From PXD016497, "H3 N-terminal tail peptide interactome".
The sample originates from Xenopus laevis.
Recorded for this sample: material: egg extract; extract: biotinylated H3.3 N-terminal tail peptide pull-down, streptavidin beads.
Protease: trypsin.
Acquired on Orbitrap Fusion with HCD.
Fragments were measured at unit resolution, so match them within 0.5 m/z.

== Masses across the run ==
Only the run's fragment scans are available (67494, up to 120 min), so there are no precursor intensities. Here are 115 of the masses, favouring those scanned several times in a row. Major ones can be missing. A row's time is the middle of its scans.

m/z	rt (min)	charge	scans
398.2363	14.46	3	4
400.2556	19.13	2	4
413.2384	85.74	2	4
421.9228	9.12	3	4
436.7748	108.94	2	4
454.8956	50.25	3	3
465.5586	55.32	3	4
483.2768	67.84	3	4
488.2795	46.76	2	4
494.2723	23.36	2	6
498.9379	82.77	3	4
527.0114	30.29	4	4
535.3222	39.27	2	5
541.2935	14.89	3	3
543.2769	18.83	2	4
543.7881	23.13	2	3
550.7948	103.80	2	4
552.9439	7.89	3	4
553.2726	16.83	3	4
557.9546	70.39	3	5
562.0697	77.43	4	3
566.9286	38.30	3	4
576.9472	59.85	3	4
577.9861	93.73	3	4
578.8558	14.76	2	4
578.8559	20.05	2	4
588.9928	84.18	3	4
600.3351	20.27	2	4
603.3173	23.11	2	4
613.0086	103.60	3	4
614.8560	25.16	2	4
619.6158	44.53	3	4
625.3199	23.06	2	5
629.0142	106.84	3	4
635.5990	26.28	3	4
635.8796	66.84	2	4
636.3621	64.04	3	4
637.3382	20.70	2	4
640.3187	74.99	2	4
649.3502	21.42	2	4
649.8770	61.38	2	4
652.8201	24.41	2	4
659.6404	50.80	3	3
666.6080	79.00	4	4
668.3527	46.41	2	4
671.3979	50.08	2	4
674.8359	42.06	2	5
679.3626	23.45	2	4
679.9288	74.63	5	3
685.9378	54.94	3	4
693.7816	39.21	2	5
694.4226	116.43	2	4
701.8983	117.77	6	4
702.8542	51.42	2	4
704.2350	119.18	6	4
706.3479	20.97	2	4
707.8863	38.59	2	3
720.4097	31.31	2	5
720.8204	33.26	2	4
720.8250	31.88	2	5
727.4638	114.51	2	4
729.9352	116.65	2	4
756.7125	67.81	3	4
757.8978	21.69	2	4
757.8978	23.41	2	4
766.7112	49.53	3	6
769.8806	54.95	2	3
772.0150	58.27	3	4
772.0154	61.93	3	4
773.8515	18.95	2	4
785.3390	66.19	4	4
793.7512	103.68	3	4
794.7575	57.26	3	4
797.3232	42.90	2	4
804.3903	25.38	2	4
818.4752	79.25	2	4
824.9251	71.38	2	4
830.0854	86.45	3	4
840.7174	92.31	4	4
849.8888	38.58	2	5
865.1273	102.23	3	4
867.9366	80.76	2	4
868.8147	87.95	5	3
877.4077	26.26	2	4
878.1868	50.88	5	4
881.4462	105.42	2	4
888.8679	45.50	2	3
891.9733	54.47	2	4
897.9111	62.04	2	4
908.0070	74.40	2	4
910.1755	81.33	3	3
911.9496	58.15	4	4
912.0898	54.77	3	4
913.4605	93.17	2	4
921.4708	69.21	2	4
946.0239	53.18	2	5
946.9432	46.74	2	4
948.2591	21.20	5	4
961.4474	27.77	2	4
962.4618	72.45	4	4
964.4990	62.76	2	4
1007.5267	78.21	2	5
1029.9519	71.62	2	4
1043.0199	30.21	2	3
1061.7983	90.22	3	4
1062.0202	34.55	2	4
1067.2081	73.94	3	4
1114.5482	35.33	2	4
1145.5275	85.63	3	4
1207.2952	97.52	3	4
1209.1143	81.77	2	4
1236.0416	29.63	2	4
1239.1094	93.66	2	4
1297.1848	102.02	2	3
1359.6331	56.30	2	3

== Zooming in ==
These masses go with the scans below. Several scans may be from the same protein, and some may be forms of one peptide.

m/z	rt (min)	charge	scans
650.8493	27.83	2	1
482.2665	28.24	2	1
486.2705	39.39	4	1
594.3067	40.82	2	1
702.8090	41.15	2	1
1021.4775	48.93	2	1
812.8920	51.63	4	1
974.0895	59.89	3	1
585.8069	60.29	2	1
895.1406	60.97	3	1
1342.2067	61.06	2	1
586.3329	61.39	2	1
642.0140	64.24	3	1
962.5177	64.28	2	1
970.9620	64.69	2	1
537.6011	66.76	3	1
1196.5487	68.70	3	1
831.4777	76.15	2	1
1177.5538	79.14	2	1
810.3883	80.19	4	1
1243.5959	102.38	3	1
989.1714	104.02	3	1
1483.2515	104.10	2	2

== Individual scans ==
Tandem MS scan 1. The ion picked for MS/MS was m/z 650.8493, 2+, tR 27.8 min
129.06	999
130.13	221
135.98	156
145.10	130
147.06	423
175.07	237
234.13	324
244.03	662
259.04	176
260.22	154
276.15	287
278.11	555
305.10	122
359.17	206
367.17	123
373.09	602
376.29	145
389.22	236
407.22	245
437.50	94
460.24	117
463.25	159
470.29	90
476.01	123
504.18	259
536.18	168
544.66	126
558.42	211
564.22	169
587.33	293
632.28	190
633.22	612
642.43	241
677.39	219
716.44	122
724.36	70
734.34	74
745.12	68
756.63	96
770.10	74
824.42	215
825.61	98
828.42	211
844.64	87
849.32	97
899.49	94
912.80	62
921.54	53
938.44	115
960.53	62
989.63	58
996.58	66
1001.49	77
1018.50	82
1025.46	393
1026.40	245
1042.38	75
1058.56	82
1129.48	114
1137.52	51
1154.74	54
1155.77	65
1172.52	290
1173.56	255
Putative peptide: KFSNFLTSAASK (confidence 0.99)
From: protein NOXP20 isoform X1 (fam114a1.L, A0A1L8HTP8)
Assignments:
ion	m/z
y(1)+	147.06
y(2)+	234.13
y(3)+	305.10
y(4)+	376.29
y(5)+	463.25
y(6)+	564.22
y(7)+	677.39
y(8)+	824.42
y(9)+	938.44
y(10)+	1025.46
y(11)+	1172.52
b(2)+	276.15
b(9)+	996.58
y(1)-H2O+	129.06
y(4)-NH3+	359.17
y(9)-NH3+	921.54
b(2)-NH3+	259.04
b(4)-NH3+	460.24
b(11)-NH3+	1137.52
y(8)+ isotope	825.61
y(10)+ isotope	1026.40
y(11)+ isotope	1173.56

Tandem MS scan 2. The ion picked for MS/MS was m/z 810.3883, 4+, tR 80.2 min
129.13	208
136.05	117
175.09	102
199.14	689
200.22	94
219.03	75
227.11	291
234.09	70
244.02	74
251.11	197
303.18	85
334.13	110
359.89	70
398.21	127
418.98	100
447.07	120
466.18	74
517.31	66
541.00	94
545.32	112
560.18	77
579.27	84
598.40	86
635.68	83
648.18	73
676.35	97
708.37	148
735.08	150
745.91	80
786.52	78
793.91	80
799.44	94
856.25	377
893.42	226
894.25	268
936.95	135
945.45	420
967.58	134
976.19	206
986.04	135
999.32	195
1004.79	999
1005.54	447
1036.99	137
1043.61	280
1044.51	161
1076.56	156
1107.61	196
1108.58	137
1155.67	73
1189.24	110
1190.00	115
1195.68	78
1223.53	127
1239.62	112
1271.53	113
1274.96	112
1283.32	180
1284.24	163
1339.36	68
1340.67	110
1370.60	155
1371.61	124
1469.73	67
Putative peptide: LLSDMLSTYKDGQTSEGSEDLMKELYQR isolated at M+1 (confidence 0.99)
From: a variant or close relative of ADP-ribosylation factor-binding protein GGA1 (gga1.L, A0A1L8GNW8)
Assignments:
ion	m/z
y(1)+	175.09
y(2)+	303.18
y(3)+	466.18
y(3)++	234.09
y(4)+	579.27
y(5)+	708.37
y(6)++	418.98
y(7)+	967.58
y(8)++	541.00
y(9)+	1195.68
y(9)++	598.40
y(12)++	735.08
y(13)++	799.44
y(15)++	893.42
y(17)++	986.04
y(18)++	1043.61
y(19)++	1107.61
y(20)++	1189.24
y(22)++	1283.32
y(26)+++	1004.79
b(2)+	227.11
b(5)+	560.18
a(2)+	199.14
y(21)++ or a(11)+	1239.62
Imm-Y	136.05

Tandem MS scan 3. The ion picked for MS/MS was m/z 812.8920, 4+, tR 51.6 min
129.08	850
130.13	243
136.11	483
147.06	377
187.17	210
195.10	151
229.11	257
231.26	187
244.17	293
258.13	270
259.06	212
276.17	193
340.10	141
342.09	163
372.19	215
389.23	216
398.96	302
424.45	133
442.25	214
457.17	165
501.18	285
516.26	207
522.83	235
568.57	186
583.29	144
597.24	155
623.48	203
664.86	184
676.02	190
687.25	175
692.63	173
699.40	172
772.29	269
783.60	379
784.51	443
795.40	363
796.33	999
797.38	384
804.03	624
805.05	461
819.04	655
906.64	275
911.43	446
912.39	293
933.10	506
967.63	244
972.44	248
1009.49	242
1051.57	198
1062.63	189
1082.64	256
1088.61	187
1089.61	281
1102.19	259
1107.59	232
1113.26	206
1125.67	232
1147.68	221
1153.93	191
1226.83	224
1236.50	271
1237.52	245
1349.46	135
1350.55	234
Putative peptide: HKEQNEKLQTEEAAIDEETLDPNQYFK isolated at M+1 (confidence 0.98)
From: Lysine--tRNA ligase (kars1.S, Q7ZWY9)
Assignments:
ion	m/z
y(1)+	147.06
y(3)+	457.17
y(3)++	229.11
y(5)+	699.40
y(6)+	796.33
y(6)++	398.96
y(7)+	911.43
y(9)+	1125.67
b(9)++	568.57
b(13)++	783.60
b(13)+++	522.83
b(14)++	819.04
b(16)++	933.10
b(21)++	1226.83
y(1)-H2O+	129.08
y(2)-H2O+	276.17
y(9)-H2O+ or a(9)+	1107.59
b(10)+ or y(10)-H2O+	1236.50
Imm-Y	136.11
y(6)+ isotope	797.38
y(7)+ isotope	912.39

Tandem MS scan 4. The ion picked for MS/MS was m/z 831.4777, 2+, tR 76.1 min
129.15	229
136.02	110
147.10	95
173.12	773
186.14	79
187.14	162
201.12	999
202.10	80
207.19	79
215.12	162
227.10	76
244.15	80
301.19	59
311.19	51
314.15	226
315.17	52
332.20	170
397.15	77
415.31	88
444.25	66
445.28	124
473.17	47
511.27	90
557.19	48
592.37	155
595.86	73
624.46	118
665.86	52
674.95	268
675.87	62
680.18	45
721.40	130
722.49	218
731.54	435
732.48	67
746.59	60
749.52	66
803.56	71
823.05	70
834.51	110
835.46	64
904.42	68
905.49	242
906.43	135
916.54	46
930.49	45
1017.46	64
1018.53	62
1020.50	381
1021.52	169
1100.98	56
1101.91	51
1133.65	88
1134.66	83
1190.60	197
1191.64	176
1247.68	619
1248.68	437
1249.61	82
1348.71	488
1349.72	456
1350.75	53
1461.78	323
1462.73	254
Putative peptide: TVLTGGLDALEFIGKK (confidence 0.99)
From: protein NOXP20 isoform X1 (fam114a1.L, A0A1L8HTP8)
Assignments:
ion	m/z
y(1)+	147.10
y(3)+	332.20
y(4)+	445.28
y(5)+	592.37
y(6)+	721.40
y(7)+	834.51
y(8)+	905.49
y(9)+	1020.50
y(10)+	1133.65
y(11)+	1190.60
y(11)++	595.86
y(12)+	1247.68
y(13)+	1348.71
y(13)++	674.95
y(14)+	1461.78
y(14)++	731.54
b(2)+	201.12
b(3)+	314.15
b(4)+	415.31
y(1)-H2O+	129.15
y(14)-H2O++	722.49
b(4)-H2O+	397.15
b(6)-H2O+	511.27
a(2)+	173.12
a(5)+	444.25
y(12)++ or b(7)-H2O+	624.46
y(7)+ isotope	835.46
y(8)+ isotope	906.43
y(9)+ isotope	1021.52
y(11)+ isotope	1191.64
y(12)+ isotope	1248.68
y(13)+ isotope	1349.72
y(14)+ isotope	1462.73

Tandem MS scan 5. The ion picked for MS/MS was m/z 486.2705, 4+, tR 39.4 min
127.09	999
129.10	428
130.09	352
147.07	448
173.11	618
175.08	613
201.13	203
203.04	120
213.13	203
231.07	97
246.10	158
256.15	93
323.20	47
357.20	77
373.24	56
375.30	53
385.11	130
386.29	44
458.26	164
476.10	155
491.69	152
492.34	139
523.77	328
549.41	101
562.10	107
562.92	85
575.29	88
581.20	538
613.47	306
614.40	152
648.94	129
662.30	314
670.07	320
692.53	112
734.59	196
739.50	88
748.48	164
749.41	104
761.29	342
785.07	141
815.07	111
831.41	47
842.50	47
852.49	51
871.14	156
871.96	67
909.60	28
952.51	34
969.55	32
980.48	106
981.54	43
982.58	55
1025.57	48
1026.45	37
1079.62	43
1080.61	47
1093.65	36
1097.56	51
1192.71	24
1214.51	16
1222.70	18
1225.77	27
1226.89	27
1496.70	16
Putative peptide: SILSSASATVGHGISAVKEK (confidence 0.99)
From: protein NOXP20 isoform X1 (fam114a1.L, A0A1L8HTP8)
Assignments:
ion	m/z
y(1)+	147.07
y(3)++	203.04
y(8)+	831.41
y(10)+	1025.57
y(12)+	1225.77
y(12)++	613.47
y(13)++	648.94
y(14)++	692.53
y(17)++	815.07
b(2)+	201.13
y(1)-H2O+	129.10
b(12)-H2O+	1093.65
a(2)+	173.11
a(4)+	373.24
y(10)+ isotope	1026.45

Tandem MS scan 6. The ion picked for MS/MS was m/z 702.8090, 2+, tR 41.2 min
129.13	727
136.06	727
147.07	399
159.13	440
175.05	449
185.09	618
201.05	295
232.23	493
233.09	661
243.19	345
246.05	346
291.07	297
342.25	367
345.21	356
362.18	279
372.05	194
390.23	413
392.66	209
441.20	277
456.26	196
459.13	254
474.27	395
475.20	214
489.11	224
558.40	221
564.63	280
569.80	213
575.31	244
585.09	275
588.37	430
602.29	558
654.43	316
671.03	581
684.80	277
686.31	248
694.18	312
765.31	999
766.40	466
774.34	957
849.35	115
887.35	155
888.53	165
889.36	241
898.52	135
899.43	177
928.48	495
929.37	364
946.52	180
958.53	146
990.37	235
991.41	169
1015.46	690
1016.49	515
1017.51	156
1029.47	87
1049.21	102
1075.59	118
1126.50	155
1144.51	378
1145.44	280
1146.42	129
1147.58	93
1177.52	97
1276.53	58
Putative peptide: EMESYYQEIGR (confidence 0.99)
From: Bifunctional 3'-5' exonuclease/ATP-dependent helicase WRN (wrn, O93530)
Assignments:
ion	m/z
y(1)+	175.05
y(2)+	232.23
y(3)+	345.21
y(4)+	474.27
y(5)+	602.29
y(6)+	765.31
y(7)+	928.48
y(8)+	1015.46
y(9)+	1144.51
b(3)+	390.23
y(4)-H2O+	456.26
y(9)-H2O+	1126.50
b(3)-H2O+	372.05
b(4)-H2O+	459.13
a(2)+	233.09
a(3)+	362.18
Imm-Y	136.06
y(6)+ isotope	766.40
y(7)+ isotope	929.37
y(8)+ isotope	1016.49
y(9)+ isotope	1145.44

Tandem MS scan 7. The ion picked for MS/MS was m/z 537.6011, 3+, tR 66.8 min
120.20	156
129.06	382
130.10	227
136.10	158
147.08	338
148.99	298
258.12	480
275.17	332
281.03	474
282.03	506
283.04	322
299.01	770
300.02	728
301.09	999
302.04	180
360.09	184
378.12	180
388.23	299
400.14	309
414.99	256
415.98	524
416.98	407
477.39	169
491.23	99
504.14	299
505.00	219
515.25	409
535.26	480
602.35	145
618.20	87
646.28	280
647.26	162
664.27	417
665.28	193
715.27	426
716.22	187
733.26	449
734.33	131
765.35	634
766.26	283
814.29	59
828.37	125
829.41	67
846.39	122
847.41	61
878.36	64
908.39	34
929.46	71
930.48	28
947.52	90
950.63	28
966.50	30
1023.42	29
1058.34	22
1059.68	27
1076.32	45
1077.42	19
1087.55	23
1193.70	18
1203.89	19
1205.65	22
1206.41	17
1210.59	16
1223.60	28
Putative peptide: YHVDMSLTEFIQK (confidence 0.99)
From: Lysine--tRNA ligase (kars1.S, Q7ZWY9)
Assignments:
ion	m/z
y(1)+	147.08
y(2)+	275.17
y(3)+	388.23
y(4)+	535.26
y(5)+	664.27
y(6)+	765.35
y(7)+	878.36
b(2)+	301.09
b(3)+	400.14
b(4)+	515.25
b(5)+	646.28
b(6)+	733.26
b(7)+	846.39
b(9)+	1076.32
b(10)+	1223.60
y(1)-H2O+	129.06
b(7)-H2O+	828.37
b(8)-H2O+	929.46
b(9)-H2O+	1058.34
a(5)+	618.20
b(4)++ or y(2)-NH3+	258.12
b(6)-H2O+ or y(12)-H2O++	715.27
b(8)+ or y(8)-H2O+	947.52
Imm-F	120.20
Imm-Y	136.10
y(5)+ isotope	665.28
b(6)+ isotope	734.33
y(6)+ isotope	766.26
b(7)-H2O+ isotope	829.41
b(7)+ isotope	847.41
b(8)-H2O+ isotope	930.48
b(9)+ isotope	1077.42

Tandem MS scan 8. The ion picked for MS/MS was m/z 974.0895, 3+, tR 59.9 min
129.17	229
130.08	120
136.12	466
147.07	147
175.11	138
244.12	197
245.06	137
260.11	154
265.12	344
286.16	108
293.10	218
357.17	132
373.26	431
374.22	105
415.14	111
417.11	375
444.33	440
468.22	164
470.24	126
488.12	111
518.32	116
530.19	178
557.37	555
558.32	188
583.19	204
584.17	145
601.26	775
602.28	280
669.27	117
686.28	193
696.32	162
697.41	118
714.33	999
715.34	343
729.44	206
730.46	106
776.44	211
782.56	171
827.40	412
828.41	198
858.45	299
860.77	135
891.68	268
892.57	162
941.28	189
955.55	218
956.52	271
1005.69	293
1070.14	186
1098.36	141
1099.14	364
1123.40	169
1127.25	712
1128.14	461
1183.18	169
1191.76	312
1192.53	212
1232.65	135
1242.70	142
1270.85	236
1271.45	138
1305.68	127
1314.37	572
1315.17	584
Putative peptide: YESGTEGGEEVSMGGVEWSGDGSGMLRR isolated at M+1 (confidence 0.99)
From: Kinesin light chain (LOC398473, Q7ZYM0)
Assignments:
ion	m/z
y(1)+	175.11
y(3)+	444.33
y(7)+	776.44
y(10)++	518.32
y(15)++	782.56
y(18)++	941.28
y(19)++	1005.69
y(20)++	1070.14
y(21)++	1098.36
y(22)++	1127.25
y(23)++	1191.76
y(25)++	1270.85
y(26)++	1314.37
b(2)+	293.10
y(4)-H2O+	557.37
a(2)+	265.12
a(7)+	696.32
y(17)++ or y(8)+	891.68
Imm-Y	136.12
y(4)-H2O+ isotope	558.32

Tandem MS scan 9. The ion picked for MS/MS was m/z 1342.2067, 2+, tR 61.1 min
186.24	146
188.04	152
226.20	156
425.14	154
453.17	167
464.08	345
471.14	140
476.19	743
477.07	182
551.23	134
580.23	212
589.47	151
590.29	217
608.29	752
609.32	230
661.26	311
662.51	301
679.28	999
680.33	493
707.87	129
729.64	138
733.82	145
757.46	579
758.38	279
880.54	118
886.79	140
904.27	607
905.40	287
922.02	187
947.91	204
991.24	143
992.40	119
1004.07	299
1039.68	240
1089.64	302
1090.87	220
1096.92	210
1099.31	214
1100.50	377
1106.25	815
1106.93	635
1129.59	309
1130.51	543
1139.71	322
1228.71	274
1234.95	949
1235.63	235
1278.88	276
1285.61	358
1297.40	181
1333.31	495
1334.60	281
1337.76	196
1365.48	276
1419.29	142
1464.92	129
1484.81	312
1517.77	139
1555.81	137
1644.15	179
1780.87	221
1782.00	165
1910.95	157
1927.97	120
Putative peptide: NTPSAHAPQPVVGLSVGGEQPALSLEK (confidence 0.90)
From: ADP-ribosylation factor-binding protein GGA1 (gga1.L, A0A1L8GNW8)
Assignments:
ion	m/z
y(4)+	476.19
y(5)+	589.47
y(7)+	757.46
y(15)+	1484.81
y(22)++	1106.93
y(25)++	1234.95
y(26)++	1285.61
b(5)+	471.14
b(6)+	608.29
b(7)+	679.28
b(9)+	904.27
b(11)+	1100.50
b(16)+	1555.81
y(15)-H2O++	733.82
b(5)-H2O+	453.17
b(6)-H2O+	590.29
b(7)-H2O+	661.26
b(19)-H2O+	1780.87
a(2)+	188.04
a(6)+	580.23
prec-H2O++	1333.31
y(4)+ isotope	477.07
b(6)+ isotope	609.32
b(7)+ isotope	680.33
b(9)+ isotope	905.40
b(19)-H2O+ isotope	1782.00

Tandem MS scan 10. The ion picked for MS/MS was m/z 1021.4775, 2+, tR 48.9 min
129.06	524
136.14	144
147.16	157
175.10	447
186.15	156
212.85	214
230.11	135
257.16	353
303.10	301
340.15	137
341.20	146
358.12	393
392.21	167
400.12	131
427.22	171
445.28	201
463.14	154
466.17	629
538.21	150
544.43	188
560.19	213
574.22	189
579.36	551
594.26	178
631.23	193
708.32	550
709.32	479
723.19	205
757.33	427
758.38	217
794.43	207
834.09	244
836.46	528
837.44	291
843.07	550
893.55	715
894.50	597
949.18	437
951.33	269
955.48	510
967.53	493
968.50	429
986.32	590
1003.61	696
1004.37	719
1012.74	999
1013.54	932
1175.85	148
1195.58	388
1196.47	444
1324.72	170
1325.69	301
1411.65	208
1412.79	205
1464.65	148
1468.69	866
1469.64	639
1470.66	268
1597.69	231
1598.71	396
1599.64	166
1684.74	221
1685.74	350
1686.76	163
Putative peptide: AGQTSEGSEDLMKELYQR (confidence 0.99)
From: ADP-ribosylation factor-binding protein GGA1 (gga1.L, A0A1L8GNW8)
Assignments:
ion	m/z
y(1)+	175.10
y(2)+	303.10
y(3)+	466.17
y(4)+	579.36
y(5)+	708.32
y(6)+	836.46
y(7)+	967.53
y(9)+	1195.58
y(10)+	1324.72
y(11)+	1411.65
y(12)+	1468.69
y(13)+	1597.69
y(14)+	1684.74
y(14)++	843.07
y(15)++	893.55
y(17)++	986.32
b(2)+	129.06
b(3)+	257.16
b(4)+	358.12
b(5)+	445.28
b(6)+	574.22
b(7)+	631.23
y(14)-H2O++	834.09
b(4)-H2O+	340.15
b(4)-NH3+	341.20
b(5)-H2O+	427.22
prec-H2O++	1012.74
Imm-Y	136.14
y(6)+ isotope	837.44
y(11)+ isotope	1412.79
y(12)+ isotope	1469.64

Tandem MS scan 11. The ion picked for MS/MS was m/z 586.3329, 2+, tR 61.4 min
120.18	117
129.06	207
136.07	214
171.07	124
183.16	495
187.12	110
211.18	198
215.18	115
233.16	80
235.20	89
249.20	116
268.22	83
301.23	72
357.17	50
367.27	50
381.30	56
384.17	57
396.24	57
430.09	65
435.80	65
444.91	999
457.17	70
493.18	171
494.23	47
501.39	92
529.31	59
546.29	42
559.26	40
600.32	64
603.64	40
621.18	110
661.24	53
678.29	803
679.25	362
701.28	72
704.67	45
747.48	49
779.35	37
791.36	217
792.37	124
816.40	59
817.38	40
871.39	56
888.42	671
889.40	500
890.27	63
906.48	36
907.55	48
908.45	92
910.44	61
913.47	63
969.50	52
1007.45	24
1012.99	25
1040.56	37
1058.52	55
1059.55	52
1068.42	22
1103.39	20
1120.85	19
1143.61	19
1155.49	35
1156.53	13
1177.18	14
Putative peptide: LGLPIGQGGFGR (confidence 0.99)
From: Serine/threonine-protein kinase VRK1 (vrk1.L, A0A1L8F9N0)
Assignments:
ion	m/z
y(5)+	493.18
y(6)+	621.18
y(7)+	678.29
y(8)+	791.36
y(8)++	396.24
y(9)+	888.42
y(9)++	444.91
y(10)++	501.39
y(11)+	1058.52
b(2)+	171.07
b(4)+	381.30
y(9)-NH3+	871.39
y(11)-H2O+	1040.56
a(11)+	969.50
Imm-F	120.18
y(7)+ isotope	679.25
y(8)+ isotope	792.37

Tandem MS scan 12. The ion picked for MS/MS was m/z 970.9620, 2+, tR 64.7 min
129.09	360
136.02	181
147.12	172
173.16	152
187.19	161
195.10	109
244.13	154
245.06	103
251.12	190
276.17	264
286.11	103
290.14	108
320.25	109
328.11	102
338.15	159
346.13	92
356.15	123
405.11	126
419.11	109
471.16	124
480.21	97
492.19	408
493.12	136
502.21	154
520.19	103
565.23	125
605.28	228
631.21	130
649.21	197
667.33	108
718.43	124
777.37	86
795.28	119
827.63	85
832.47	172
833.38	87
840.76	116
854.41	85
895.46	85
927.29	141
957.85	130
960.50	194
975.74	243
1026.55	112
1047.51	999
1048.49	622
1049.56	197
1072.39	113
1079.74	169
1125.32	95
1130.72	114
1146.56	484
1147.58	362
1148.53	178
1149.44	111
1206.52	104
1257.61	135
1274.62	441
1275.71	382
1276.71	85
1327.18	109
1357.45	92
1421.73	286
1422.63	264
Putative peptide: SSDETFQVSQNLLSETR (confidence 0.99)
From: Kinesin light chain (LOC398473, Q7ZYM0)
Assignments:
ion	m/z
y(2)+	276.17
y(3)+	405.11
y(4)+	492.19
y(5)+	605.28
y(6)+	718.43
y(7)+	832.47
y(8)+	960.50
y(9)+	1047.51
y(10)+	1146.56
y(11)+	1274.62
y(12)+	1421.73
b(3)+	290.14
b(4)+	419.11
b(5)+	520.19
b(6)+	667.33
b(7)+	795.28
y(11)-NH3+	1257.61
b(5)-H2O+	502.21
b(6)-H2O+	649.21
b(7)-H2O+	777.37
b(11)-NH3+	1206.52
a(2)+	147.12
y(4)+ isotope	493.12
y(7)+ isotope	833.38
y(9)+ isotope	1048.49
y(10)+ isotope	1147.58
y(11)+ isotope	1275.71
y(12)+ isotope	1422.63

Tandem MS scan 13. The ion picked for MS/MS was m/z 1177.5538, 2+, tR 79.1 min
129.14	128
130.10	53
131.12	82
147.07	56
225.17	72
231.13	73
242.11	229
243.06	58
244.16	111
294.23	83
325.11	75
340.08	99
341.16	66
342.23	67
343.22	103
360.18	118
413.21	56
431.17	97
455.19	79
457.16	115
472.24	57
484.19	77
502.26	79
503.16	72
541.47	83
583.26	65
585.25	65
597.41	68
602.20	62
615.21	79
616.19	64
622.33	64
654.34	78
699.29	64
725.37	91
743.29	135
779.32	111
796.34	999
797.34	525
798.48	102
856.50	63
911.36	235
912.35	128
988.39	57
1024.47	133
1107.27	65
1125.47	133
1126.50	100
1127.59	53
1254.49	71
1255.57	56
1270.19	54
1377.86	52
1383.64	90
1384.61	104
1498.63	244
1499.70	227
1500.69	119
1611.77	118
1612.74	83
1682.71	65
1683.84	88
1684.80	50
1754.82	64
Putative peptide: LQTEEAAIDEETLDPNQYFK (confidence 0.99)
From: Lysine--tRNA ligase (kars1.S, Q7ZWY9)
Assignments:
ion	m/z
y(1)+	147.07
y(2)+	294.23
y(3)+	457.16
y(4)+	585.25
y(5)+	699.29
y(6)+	796.34
y(7)+	911.36
y(8)+	1024.47
y(9)+	1125.47
y(10)+	1254.49
y(11)+	1383.64
y(12)+	1498.63
y(13)+	1611.77
y(14)+	1682.71
b(2)+	242.11
b(3)+	343.22
b(4)+	472.24
b(7)+	743.29
b(8)+	856.50
y(1)-H2O+	129.14
y(6)-NH3+	779.32
b(2)-NH3+	225.17
b(3)-H2O+	325.11
b(4)-NH3+	455.19
b(5)-H2O+	583.26
b(6)-H2O+	654.34
b(7)-H2O+	725.37
y(6)+ isotope	797.34
y(7)+ isotope	912.35
y(9)+ isotope	1126.50
y(10)+ isotope	1255.57
y(12)+ isotope	1499.70
y(13)+ isotope	1612.74

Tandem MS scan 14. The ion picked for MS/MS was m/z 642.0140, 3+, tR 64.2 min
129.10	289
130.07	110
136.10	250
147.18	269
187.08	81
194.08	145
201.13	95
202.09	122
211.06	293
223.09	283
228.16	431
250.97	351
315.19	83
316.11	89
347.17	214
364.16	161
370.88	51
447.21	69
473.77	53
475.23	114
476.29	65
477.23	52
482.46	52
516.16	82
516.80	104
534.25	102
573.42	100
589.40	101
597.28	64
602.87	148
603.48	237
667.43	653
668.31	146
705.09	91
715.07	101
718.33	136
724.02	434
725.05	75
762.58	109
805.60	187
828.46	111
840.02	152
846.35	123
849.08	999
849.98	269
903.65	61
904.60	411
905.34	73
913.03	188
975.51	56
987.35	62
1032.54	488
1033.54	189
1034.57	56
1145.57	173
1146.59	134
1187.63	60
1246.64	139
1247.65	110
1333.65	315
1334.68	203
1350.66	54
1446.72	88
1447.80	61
Putative peptide: VQSYLSTLGEKELESLK (confidence 0.99)
From: protein NOXP20 isoform X1 (fam114a1.L, A0A1L8HTP8)
Assignments:
ion	m/z
y(1)+	147.18
y(3)+	347.17
y(5)+	589.40
y(6)+	718.33
y(7)+	846.35
y(8)+	975.51
y(9)+	1032.54
y(9)++	516.80
y(10)+	1145.57
y(10)++	573.42
y(11)+	1246.64
y(12)+	1333.65
y(12)++	667.43
y(13)+	1446.72
y(13)++	724.02
y(14)++	805.60
y(15)++	849.08
y(16)++	913.03
b(2)+	228.16
b(3)+	315.19
b(8)++	447.21
b(9)++	475.23
y(1)-H2O+	129.10
y(7)-H2O+	828.46
y(13)-H2O++	715.07
y(15)-H2O++	840.02
b(2)-NH3+	211.06
Imm-Y	136.10
y(9)+ isotope	1033.54
y(10)+ isotope	1146.59
y(11)+ isotope	1247.65
y(12)+ isotope	1334.68
y(13)+ isotope	1447.80

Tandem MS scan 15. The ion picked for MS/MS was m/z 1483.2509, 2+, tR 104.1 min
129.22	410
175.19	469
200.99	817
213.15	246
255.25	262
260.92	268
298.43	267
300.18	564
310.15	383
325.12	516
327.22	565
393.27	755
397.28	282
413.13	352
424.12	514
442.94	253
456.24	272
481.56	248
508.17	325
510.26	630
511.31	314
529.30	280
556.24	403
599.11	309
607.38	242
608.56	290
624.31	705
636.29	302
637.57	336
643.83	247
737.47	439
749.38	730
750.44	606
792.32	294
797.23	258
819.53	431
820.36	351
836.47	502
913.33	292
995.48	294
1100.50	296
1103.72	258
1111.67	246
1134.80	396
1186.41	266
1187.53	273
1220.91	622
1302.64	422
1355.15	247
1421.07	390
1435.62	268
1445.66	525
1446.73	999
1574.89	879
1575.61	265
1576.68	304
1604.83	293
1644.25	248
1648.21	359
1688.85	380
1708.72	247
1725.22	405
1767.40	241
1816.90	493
Putative peptide: AEVLNPLVNSIQLEGSNSSTYIQDAFR (confidence 0.99)
From: protein NOXP20 isoform X1 (fam114a1.L, A0A1L8HTP8)
Assignments:
ion	m/z
y(1)+	175.19
y(3)+	393.27
y(4)+	508.17
y(5)+	636.29
y(6)+	749.38
y(9)+	1100.50
y(10)+	1187.53
y(13)+	1445.66
y(14)+	1574.89
b(2)+	200.99
b(3)+	300.18
b(4)+	413.13
b(6)+	624.31
b(7)+	737.47
b(8)+	836.47
y(8)-H2O+	995.48
b(5)-NH3+	510.26
b(6)-NH3+	607.38
b(8)-NH3+	819.53

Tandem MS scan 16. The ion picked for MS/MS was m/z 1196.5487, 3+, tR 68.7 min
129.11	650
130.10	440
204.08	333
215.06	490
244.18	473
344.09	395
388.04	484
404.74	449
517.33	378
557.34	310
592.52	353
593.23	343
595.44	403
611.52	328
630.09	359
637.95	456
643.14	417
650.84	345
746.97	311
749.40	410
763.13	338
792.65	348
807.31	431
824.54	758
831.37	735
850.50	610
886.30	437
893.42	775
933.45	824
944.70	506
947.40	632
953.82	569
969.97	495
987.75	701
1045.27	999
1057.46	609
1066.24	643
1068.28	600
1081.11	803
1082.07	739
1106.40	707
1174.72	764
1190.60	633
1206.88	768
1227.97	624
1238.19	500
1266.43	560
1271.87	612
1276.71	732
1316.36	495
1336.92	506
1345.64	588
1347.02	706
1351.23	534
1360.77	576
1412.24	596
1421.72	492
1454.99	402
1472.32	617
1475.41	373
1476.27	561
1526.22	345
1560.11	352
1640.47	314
Putative peptide: unknown

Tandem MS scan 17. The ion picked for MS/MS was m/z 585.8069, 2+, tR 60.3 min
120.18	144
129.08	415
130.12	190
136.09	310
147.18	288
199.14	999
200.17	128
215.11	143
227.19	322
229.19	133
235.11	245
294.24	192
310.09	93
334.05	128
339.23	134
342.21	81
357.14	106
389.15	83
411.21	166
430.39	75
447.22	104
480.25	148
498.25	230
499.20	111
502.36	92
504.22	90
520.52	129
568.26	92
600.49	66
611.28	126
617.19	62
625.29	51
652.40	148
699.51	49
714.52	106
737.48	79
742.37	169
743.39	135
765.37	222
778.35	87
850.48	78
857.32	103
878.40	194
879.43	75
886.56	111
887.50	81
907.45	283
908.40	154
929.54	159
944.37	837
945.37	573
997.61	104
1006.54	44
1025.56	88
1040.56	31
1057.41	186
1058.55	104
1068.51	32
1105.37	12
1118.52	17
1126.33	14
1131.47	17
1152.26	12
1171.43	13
Putative peptide: LLSDMLSTYK (confidence 0.99)
From: ADP-ribosylation factor-binding protein GGA1 (gga1.L, A0A1L8GNW8)
Assignments:
ion	m/z
y(1)+	147.18
y(2)+	310.09
y(4)+	498.25
y(5)+	611.28
y(6)+	742.37
y(7)+	857.32
y(8)+	944.37
y(9)+	1057.41
b(2)+	227.19
y(1)-H2O+	129.08
y(4)-H2O+	480.25
y(9)-NH3+	1040.56
b(9)-H2O+	1006.54
a(2)+	199.14
y(3)+ or b(4)-H2O+	411.21
Imm-Y	136.09
y(8)+ isotope	945.37
y(9)+ isotope	1058.55

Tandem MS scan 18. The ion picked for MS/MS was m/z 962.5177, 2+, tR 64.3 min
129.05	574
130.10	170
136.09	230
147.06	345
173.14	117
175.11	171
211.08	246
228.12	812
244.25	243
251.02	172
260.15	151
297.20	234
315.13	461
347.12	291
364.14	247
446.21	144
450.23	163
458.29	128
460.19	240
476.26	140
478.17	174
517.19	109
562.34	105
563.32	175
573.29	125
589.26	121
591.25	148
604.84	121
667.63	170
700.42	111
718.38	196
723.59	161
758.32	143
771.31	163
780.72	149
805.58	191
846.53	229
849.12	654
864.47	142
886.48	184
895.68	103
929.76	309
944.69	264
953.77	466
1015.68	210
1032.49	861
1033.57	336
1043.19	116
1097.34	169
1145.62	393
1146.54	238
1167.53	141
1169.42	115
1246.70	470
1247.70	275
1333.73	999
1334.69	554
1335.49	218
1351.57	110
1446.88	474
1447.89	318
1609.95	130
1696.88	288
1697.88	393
Same neutral mass as scan 14, at another charge and at about the same time. Shared peaks include that scan's y(9)+, y(10)+, y(11)+, y(12)+, y(12)++, y(13)+, y(14)++ and y(15)++.
Putative peptide: VQSYLSTLGEKELESLK (confidence 0.99)
From: protein NOXP20 isoform X1 (fam114a1.L, A0A1L8HTP8)
Assignments:
ion	m/z
y(1)+	147.06
y(2)+	260.15
y(3)+	347.12
y(4)+	476.26
y(5)+	589.26
y(6)+	718.38
y(7)+	846.53
y(9)+	1032.49
y(10)+	1145.62
y(11)+	1246.70
y(12)+	1333.73
y(12)++	667.63
y(13)+	1446.88
y(14)+	1609.95
y(14)++	805.58
y(15)+	1696.88
y(15)++	849.12
b(2)+	228.12
b(3)+	315.13
b(4)+	478.17
b(5)+	591.25
y(1)-H2O+	129.05
y(4)-H2O+	458.29
y(6)-H2O+	700.42
b(2)-NH3+	211.08
b(3)-H2O+	297.20
b(4)-H2O+	460.19
b(5)-H2O+	573.29
a(4)+	450.23
a(5)+	563.32
a(8)+	864.47
prec-H2O++	953.77
Imm-Y	136.09
y(9)+ isotope	1033.57
y(10)+ isotope	1146.54
y(11)+ isotope	1247.70
y(12)+ isotope	1334.69
y(13)+ isotope	1447.89

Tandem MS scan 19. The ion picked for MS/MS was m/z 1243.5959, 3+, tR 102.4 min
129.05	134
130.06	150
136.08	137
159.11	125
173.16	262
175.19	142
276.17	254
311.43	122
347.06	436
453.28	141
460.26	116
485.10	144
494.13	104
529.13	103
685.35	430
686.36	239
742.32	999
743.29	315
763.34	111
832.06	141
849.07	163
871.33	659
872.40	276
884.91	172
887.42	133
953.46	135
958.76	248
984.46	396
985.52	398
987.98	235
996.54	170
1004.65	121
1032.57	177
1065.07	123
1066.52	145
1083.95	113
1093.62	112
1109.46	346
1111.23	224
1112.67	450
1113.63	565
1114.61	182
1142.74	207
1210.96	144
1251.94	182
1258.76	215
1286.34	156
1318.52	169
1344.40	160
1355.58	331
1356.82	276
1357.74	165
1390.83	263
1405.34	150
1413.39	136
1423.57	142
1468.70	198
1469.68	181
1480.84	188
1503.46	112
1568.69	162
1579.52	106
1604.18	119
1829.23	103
Putative peptide: ATNPLNKEQDWDGVQAFCDQLNQELEGPQLATR (confidence 0.99)
From: a variant or close relative of ADP-ribosylation factor-binding protein GGA1 (gga1.L, A0A1L8GNW8)
Assignments:
ion	m/z
y(1)+	175.19
y(2)+	276.17
y(3)+	347.06
y(4)+	460.26
y(6)+	685.35
y(7)+	742.32
y(8)+	871.33
y(9)+	984.46
y(10)+	1113.63
y(12)+	1355.58
y(13)+	1468.70
y(32)++	1829.23
b(2)+	173.16
b(9)+	996.54
b(14)+	1568.69
b(15)++	849.07
b(16)++	884.91
Imm-W	159.11
y(6)+ isotope	686.36
y(7)+ isotope	743.29
y(8)+ isotope	872.40
y(10)+ isotope	1114.61

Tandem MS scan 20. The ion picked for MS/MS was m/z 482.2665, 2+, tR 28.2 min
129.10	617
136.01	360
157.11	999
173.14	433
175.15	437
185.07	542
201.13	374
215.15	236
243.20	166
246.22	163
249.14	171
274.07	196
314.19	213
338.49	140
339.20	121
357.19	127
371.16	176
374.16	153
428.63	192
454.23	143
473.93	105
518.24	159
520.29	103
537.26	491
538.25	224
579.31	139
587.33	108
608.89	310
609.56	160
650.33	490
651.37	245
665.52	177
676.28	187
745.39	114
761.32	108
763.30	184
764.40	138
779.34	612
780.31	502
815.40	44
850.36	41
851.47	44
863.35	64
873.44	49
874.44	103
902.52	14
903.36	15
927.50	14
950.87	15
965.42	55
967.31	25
Putative peptide: ALEIYQAR (confidence 0.99)
From: Kinesin light chain (LOC398473, Q7ZYM0)
Assignments:
ion	m/z
y(1)+	175.15
y(2)+	246.22
y(3)+	374.16
y(4)+	537.26
y(5)+	650.33
y(6)+	779.34
b(2)+	185.07
b(3)+	314.19
y(3)-NH3+	357.19
y(4)-NH3+	520.29
y(7)-H2O+	874.44
a(2)+ or y(1)-H2O+	157.11
y(6)-H2O+ or a(7)+	761.32
Imm-Y	136.01
y(4)+ isotope	538.25
y(5)+ isotope	651.37

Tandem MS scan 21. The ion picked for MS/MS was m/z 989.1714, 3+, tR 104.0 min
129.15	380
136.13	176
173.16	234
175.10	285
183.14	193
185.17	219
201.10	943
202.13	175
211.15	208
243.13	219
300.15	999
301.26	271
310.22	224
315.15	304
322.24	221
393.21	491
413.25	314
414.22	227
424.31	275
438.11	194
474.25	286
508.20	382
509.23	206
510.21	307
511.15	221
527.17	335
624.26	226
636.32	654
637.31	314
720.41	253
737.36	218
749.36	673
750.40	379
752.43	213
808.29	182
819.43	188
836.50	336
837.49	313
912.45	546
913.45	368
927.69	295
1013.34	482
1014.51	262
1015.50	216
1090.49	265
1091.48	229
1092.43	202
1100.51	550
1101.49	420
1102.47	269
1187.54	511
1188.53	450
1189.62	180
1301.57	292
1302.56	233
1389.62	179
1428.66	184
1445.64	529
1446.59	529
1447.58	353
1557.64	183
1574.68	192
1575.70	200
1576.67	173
The same neutral mass as scan 15, at another charge and at about the same time. Shared peaks include scan 15's y(3)+, y(4)+, y(5)+, y(6)+, y(9)+, y(10)+, y(13)+ and y(14)+.
Putative peptide: AEVLNPLVNSIQLEGSNSSTYIQDAFR (confidence 0.99)
From: protein NOXP20 isoform X1 (fam114a1.L, A0A1L8HTP8)
Assignments:
ion	m/z
y(1)+	175.10
y(2)+	322.24
y(3)+	393.21
y(4)+	508.20
y(5)+	636.32
y(6)+	749.36
y(7)+	912.45
y(8)+	1013.34
y(9)+	1100.51
y(10)+	1187.54
y(11)+	1301.57
y(13)+	1445.64
y(14)+	1574.68
b(2)+	201.10
b(3)+	300.15
b(4)+	413.25
b(5)+	527.17
b(6)+	624.26
b(7)+	737.36
b(8)+	836.50
y(13)-NH3+	1428.66
y(14)-NH3+	1557.64
b(2)-H2O+	183.14
b(5)-NH3+	510.21
b(7)-NH3+	720.41
b(8)-NH3+	819.43
a(2)+	173.16
Imm-Y	136.13
y(5)+ isotope	637.31
y(6)+ isotope	750.40
y(7)+ isotope	913.45
y(8)+ isotope	1014.51
y(9)+ isotope	1101.49
y(10)+ isotope	1188.53
y(11)+ isotope	1302.56
y(13)+ isotope	1446.59
y(14)+ isotope	1575.70

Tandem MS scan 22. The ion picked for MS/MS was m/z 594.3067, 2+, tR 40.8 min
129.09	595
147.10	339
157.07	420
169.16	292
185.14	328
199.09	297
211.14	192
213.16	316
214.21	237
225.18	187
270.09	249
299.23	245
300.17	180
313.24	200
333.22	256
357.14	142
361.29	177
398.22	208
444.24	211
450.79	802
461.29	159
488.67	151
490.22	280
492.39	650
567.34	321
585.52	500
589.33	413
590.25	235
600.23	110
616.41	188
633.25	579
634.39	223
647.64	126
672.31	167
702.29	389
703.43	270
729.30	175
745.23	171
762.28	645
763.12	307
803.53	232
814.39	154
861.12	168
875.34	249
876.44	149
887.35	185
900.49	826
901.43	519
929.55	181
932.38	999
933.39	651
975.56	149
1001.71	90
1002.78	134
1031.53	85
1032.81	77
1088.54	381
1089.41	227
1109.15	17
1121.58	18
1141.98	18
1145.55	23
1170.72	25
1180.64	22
Putative peptide: VGVGIEGDQWK (confidence 0.99)
From: Bifunctional 3'-5' exonuclease/ATP-dependent helicase WRN (wrn, O93530)
Assignments:
ion	m/z
y(1)+	147.10
y(2)+	333.22
y(3)+	461.29
y(5)+	633.25
y(6)+	762.28
y(7)+	875.34
y(8)+	932.38
y(9)+	1031.53
y(10)+	1088.54
b(2)+	157.07
b(4)+	313.24
y(3)-NH3+	444.24
a(2)+	129.09
a(5)+	398.22
prec-H2O++	585.52
y(5)+ isotope	634.39
y(6)+ isotope	763.12
y(7)+ isotope	876.44
y(8)+ isotope	933.39
y(10)+ isotope	1089.41

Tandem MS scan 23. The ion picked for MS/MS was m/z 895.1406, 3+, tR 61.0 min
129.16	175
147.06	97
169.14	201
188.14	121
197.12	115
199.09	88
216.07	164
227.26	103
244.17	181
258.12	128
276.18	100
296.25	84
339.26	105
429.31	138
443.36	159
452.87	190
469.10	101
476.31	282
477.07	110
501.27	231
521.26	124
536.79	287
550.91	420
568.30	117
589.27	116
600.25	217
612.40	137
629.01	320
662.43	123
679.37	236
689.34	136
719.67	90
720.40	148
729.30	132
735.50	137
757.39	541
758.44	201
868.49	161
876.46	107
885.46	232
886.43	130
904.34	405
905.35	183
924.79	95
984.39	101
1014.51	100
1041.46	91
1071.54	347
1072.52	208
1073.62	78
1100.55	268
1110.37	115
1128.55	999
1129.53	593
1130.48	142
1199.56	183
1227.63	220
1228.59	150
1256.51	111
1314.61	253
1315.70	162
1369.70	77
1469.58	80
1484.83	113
The same neutral mass as scan 9, in a different charge state and at about the same time. Recurring here: scan 9's b(7)+, b(9)+, b(11)+, y(4)+, y(5)+, y(7)+ and y(15)+.
Putative peptide: NTPSAHAPQPVVGLSVGGEQPALSLEK (confidence 0.99)
From: ADP-ribosylation factor-binding protein GGA1 (gga1.L, A0A1L8GNW8)
Assignments:
ion	m/z
y(1)+	147.06
y(2)+	276.18
y(4)+	476.31
y(5)+	589.27
y(7)+	757.39
y(8)+	885.46
y(8)++	443.36
y(9)+	1014.51
y(10)+	1071.54
y(11)+	1128.55
y(12)+	1227.63
y(13)+	1314.61
y(15)+	1484.83
b(2)+	216.07
b(7)+	679.37
b(9)+	904.34
b(9)++	452.87
b(10)++	501.27
b(11)+	1100.55
b(11)++	550.91
b(12)+	1199.56
b(12)++	600.25
b(13)+	1256.51
b(13)++	629.01
b(14)+	1369.70
b(15)++	729.30
y(1)-H2O+	129.16
y(2)-H2O+	258.12
y(8)-NH3+	868.49
b(2)-NH3+	199.09
b(10)-NH3+	984.39
a(2)+	188.14
y(7)+ isotope	758.44
b(9)+ isotope	905.35
y(10)+ isotope	1072.52
y(11)+ isotope	1129.53
y(12)+ isotope	1228.59
y(13)+ isotope	1315.70

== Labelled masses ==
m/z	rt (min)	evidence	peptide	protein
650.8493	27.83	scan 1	KFSNFLTSAASK	fam114a1.L
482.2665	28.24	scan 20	ALEIYQAR	Kinesin light chain (Q7ZYM0)
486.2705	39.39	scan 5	SILSSASATVGHGISAVKEK	fam114a1.L
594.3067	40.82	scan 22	VGVGIEGDQWK	wrn
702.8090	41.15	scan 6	EMESYYQEIGR	wrn
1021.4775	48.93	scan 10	AGQTSEGSEDLMKELYQR	gga1.L
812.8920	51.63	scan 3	HKEQNEKLQTEEAAIDEETLDPNQYFK isolated at M+1	kars1.S
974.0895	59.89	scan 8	YESGTEGGEEVSMGGVEWSGDGSGMLRR isolated at M+1	Kinesin light chain (Q7ZYM0)
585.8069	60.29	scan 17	LLSDMLSTYK	gga1.L
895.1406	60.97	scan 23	NTPSAHAPQPVVGLSVGGEQPALSLEK	gga1.L
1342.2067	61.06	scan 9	NTPSAHAPQPVVGLSVGGEQPALSLEK	gga1.L
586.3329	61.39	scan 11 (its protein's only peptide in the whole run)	LGLPIGQGGFGR	vrk1.L (rests on one peptide)
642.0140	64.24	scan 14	VQSYLSTLGEKELESLK	fam114a1.L
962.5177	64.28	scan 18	VQSYLSTLGEKELESLK	fam114a1.L
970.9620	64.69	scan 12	SSDETFQVSQNLLSETR	Kinesin light chain (Q7ZYM0)
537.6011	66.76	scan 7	YHVDMSLTEFIQK	kars1.S
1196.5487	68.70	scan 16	no label	-
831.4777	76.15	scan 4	TVLTGGLDALEFIGKK	fam114a1.L
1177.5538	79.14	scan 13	LQTEEAAIDEETLDPNQYFK	kars1.S
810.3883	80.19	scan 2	LLSDMLSTYKDGQTSEGSEDLMKELYQR isolated at M+1	a variant or close relative of gga1.L
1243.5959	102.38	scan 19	ATNPLNKEQDWDGVQAFCDQLNQELEGPQLATR	a variant or close relative of gga1.L
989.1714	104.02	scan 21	AEVLNPLVNSIQLEGSNSSTYIQDAFR	fam114a1.L
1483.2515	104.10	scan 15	AEVLNPLVNSIQLEGSNSSTYIQDAFR	fam114a1.L

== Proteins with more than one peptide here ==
- Scans 1, 4, 5, 14, 15, 18 and 21: 5 peptides of protein NOXP20 isoform X1 (fam114a1.L, A0A1L8HTP8). These scans cover residues 108-127, 189-204, 283-299, 466-477 and 480-506 of its 524 residues.
- Scans 2, 9, 10, 17, 19 and 23: 5 peptides of ADP-ribosylation factor-binding protein GGA1 (gga1.L, A0A1L8GNW8) or of its close relatives.
- Scans 3, 7 and 13: 3 peptides of Lysine--tRNA ligase (kars1.S, Q7ZWY9). These scans cover residues 65-91 and 112-124 of its 605 residues.
- Scans 6 and 22: 2 peptides of Bifunctional 3'-5' exonuclease/ATP-dependent helicase WRN (wrn, O93530). These scans cover residues 130-140 and 787-797 of its 1436 residues.
- Scans 8, 12 and 20: 3 peptides of Kinesin light chain (LOC398473, Q7ZYM0). These scans cover residues 381-388, 549-576 and 623-639 of its 652 residues.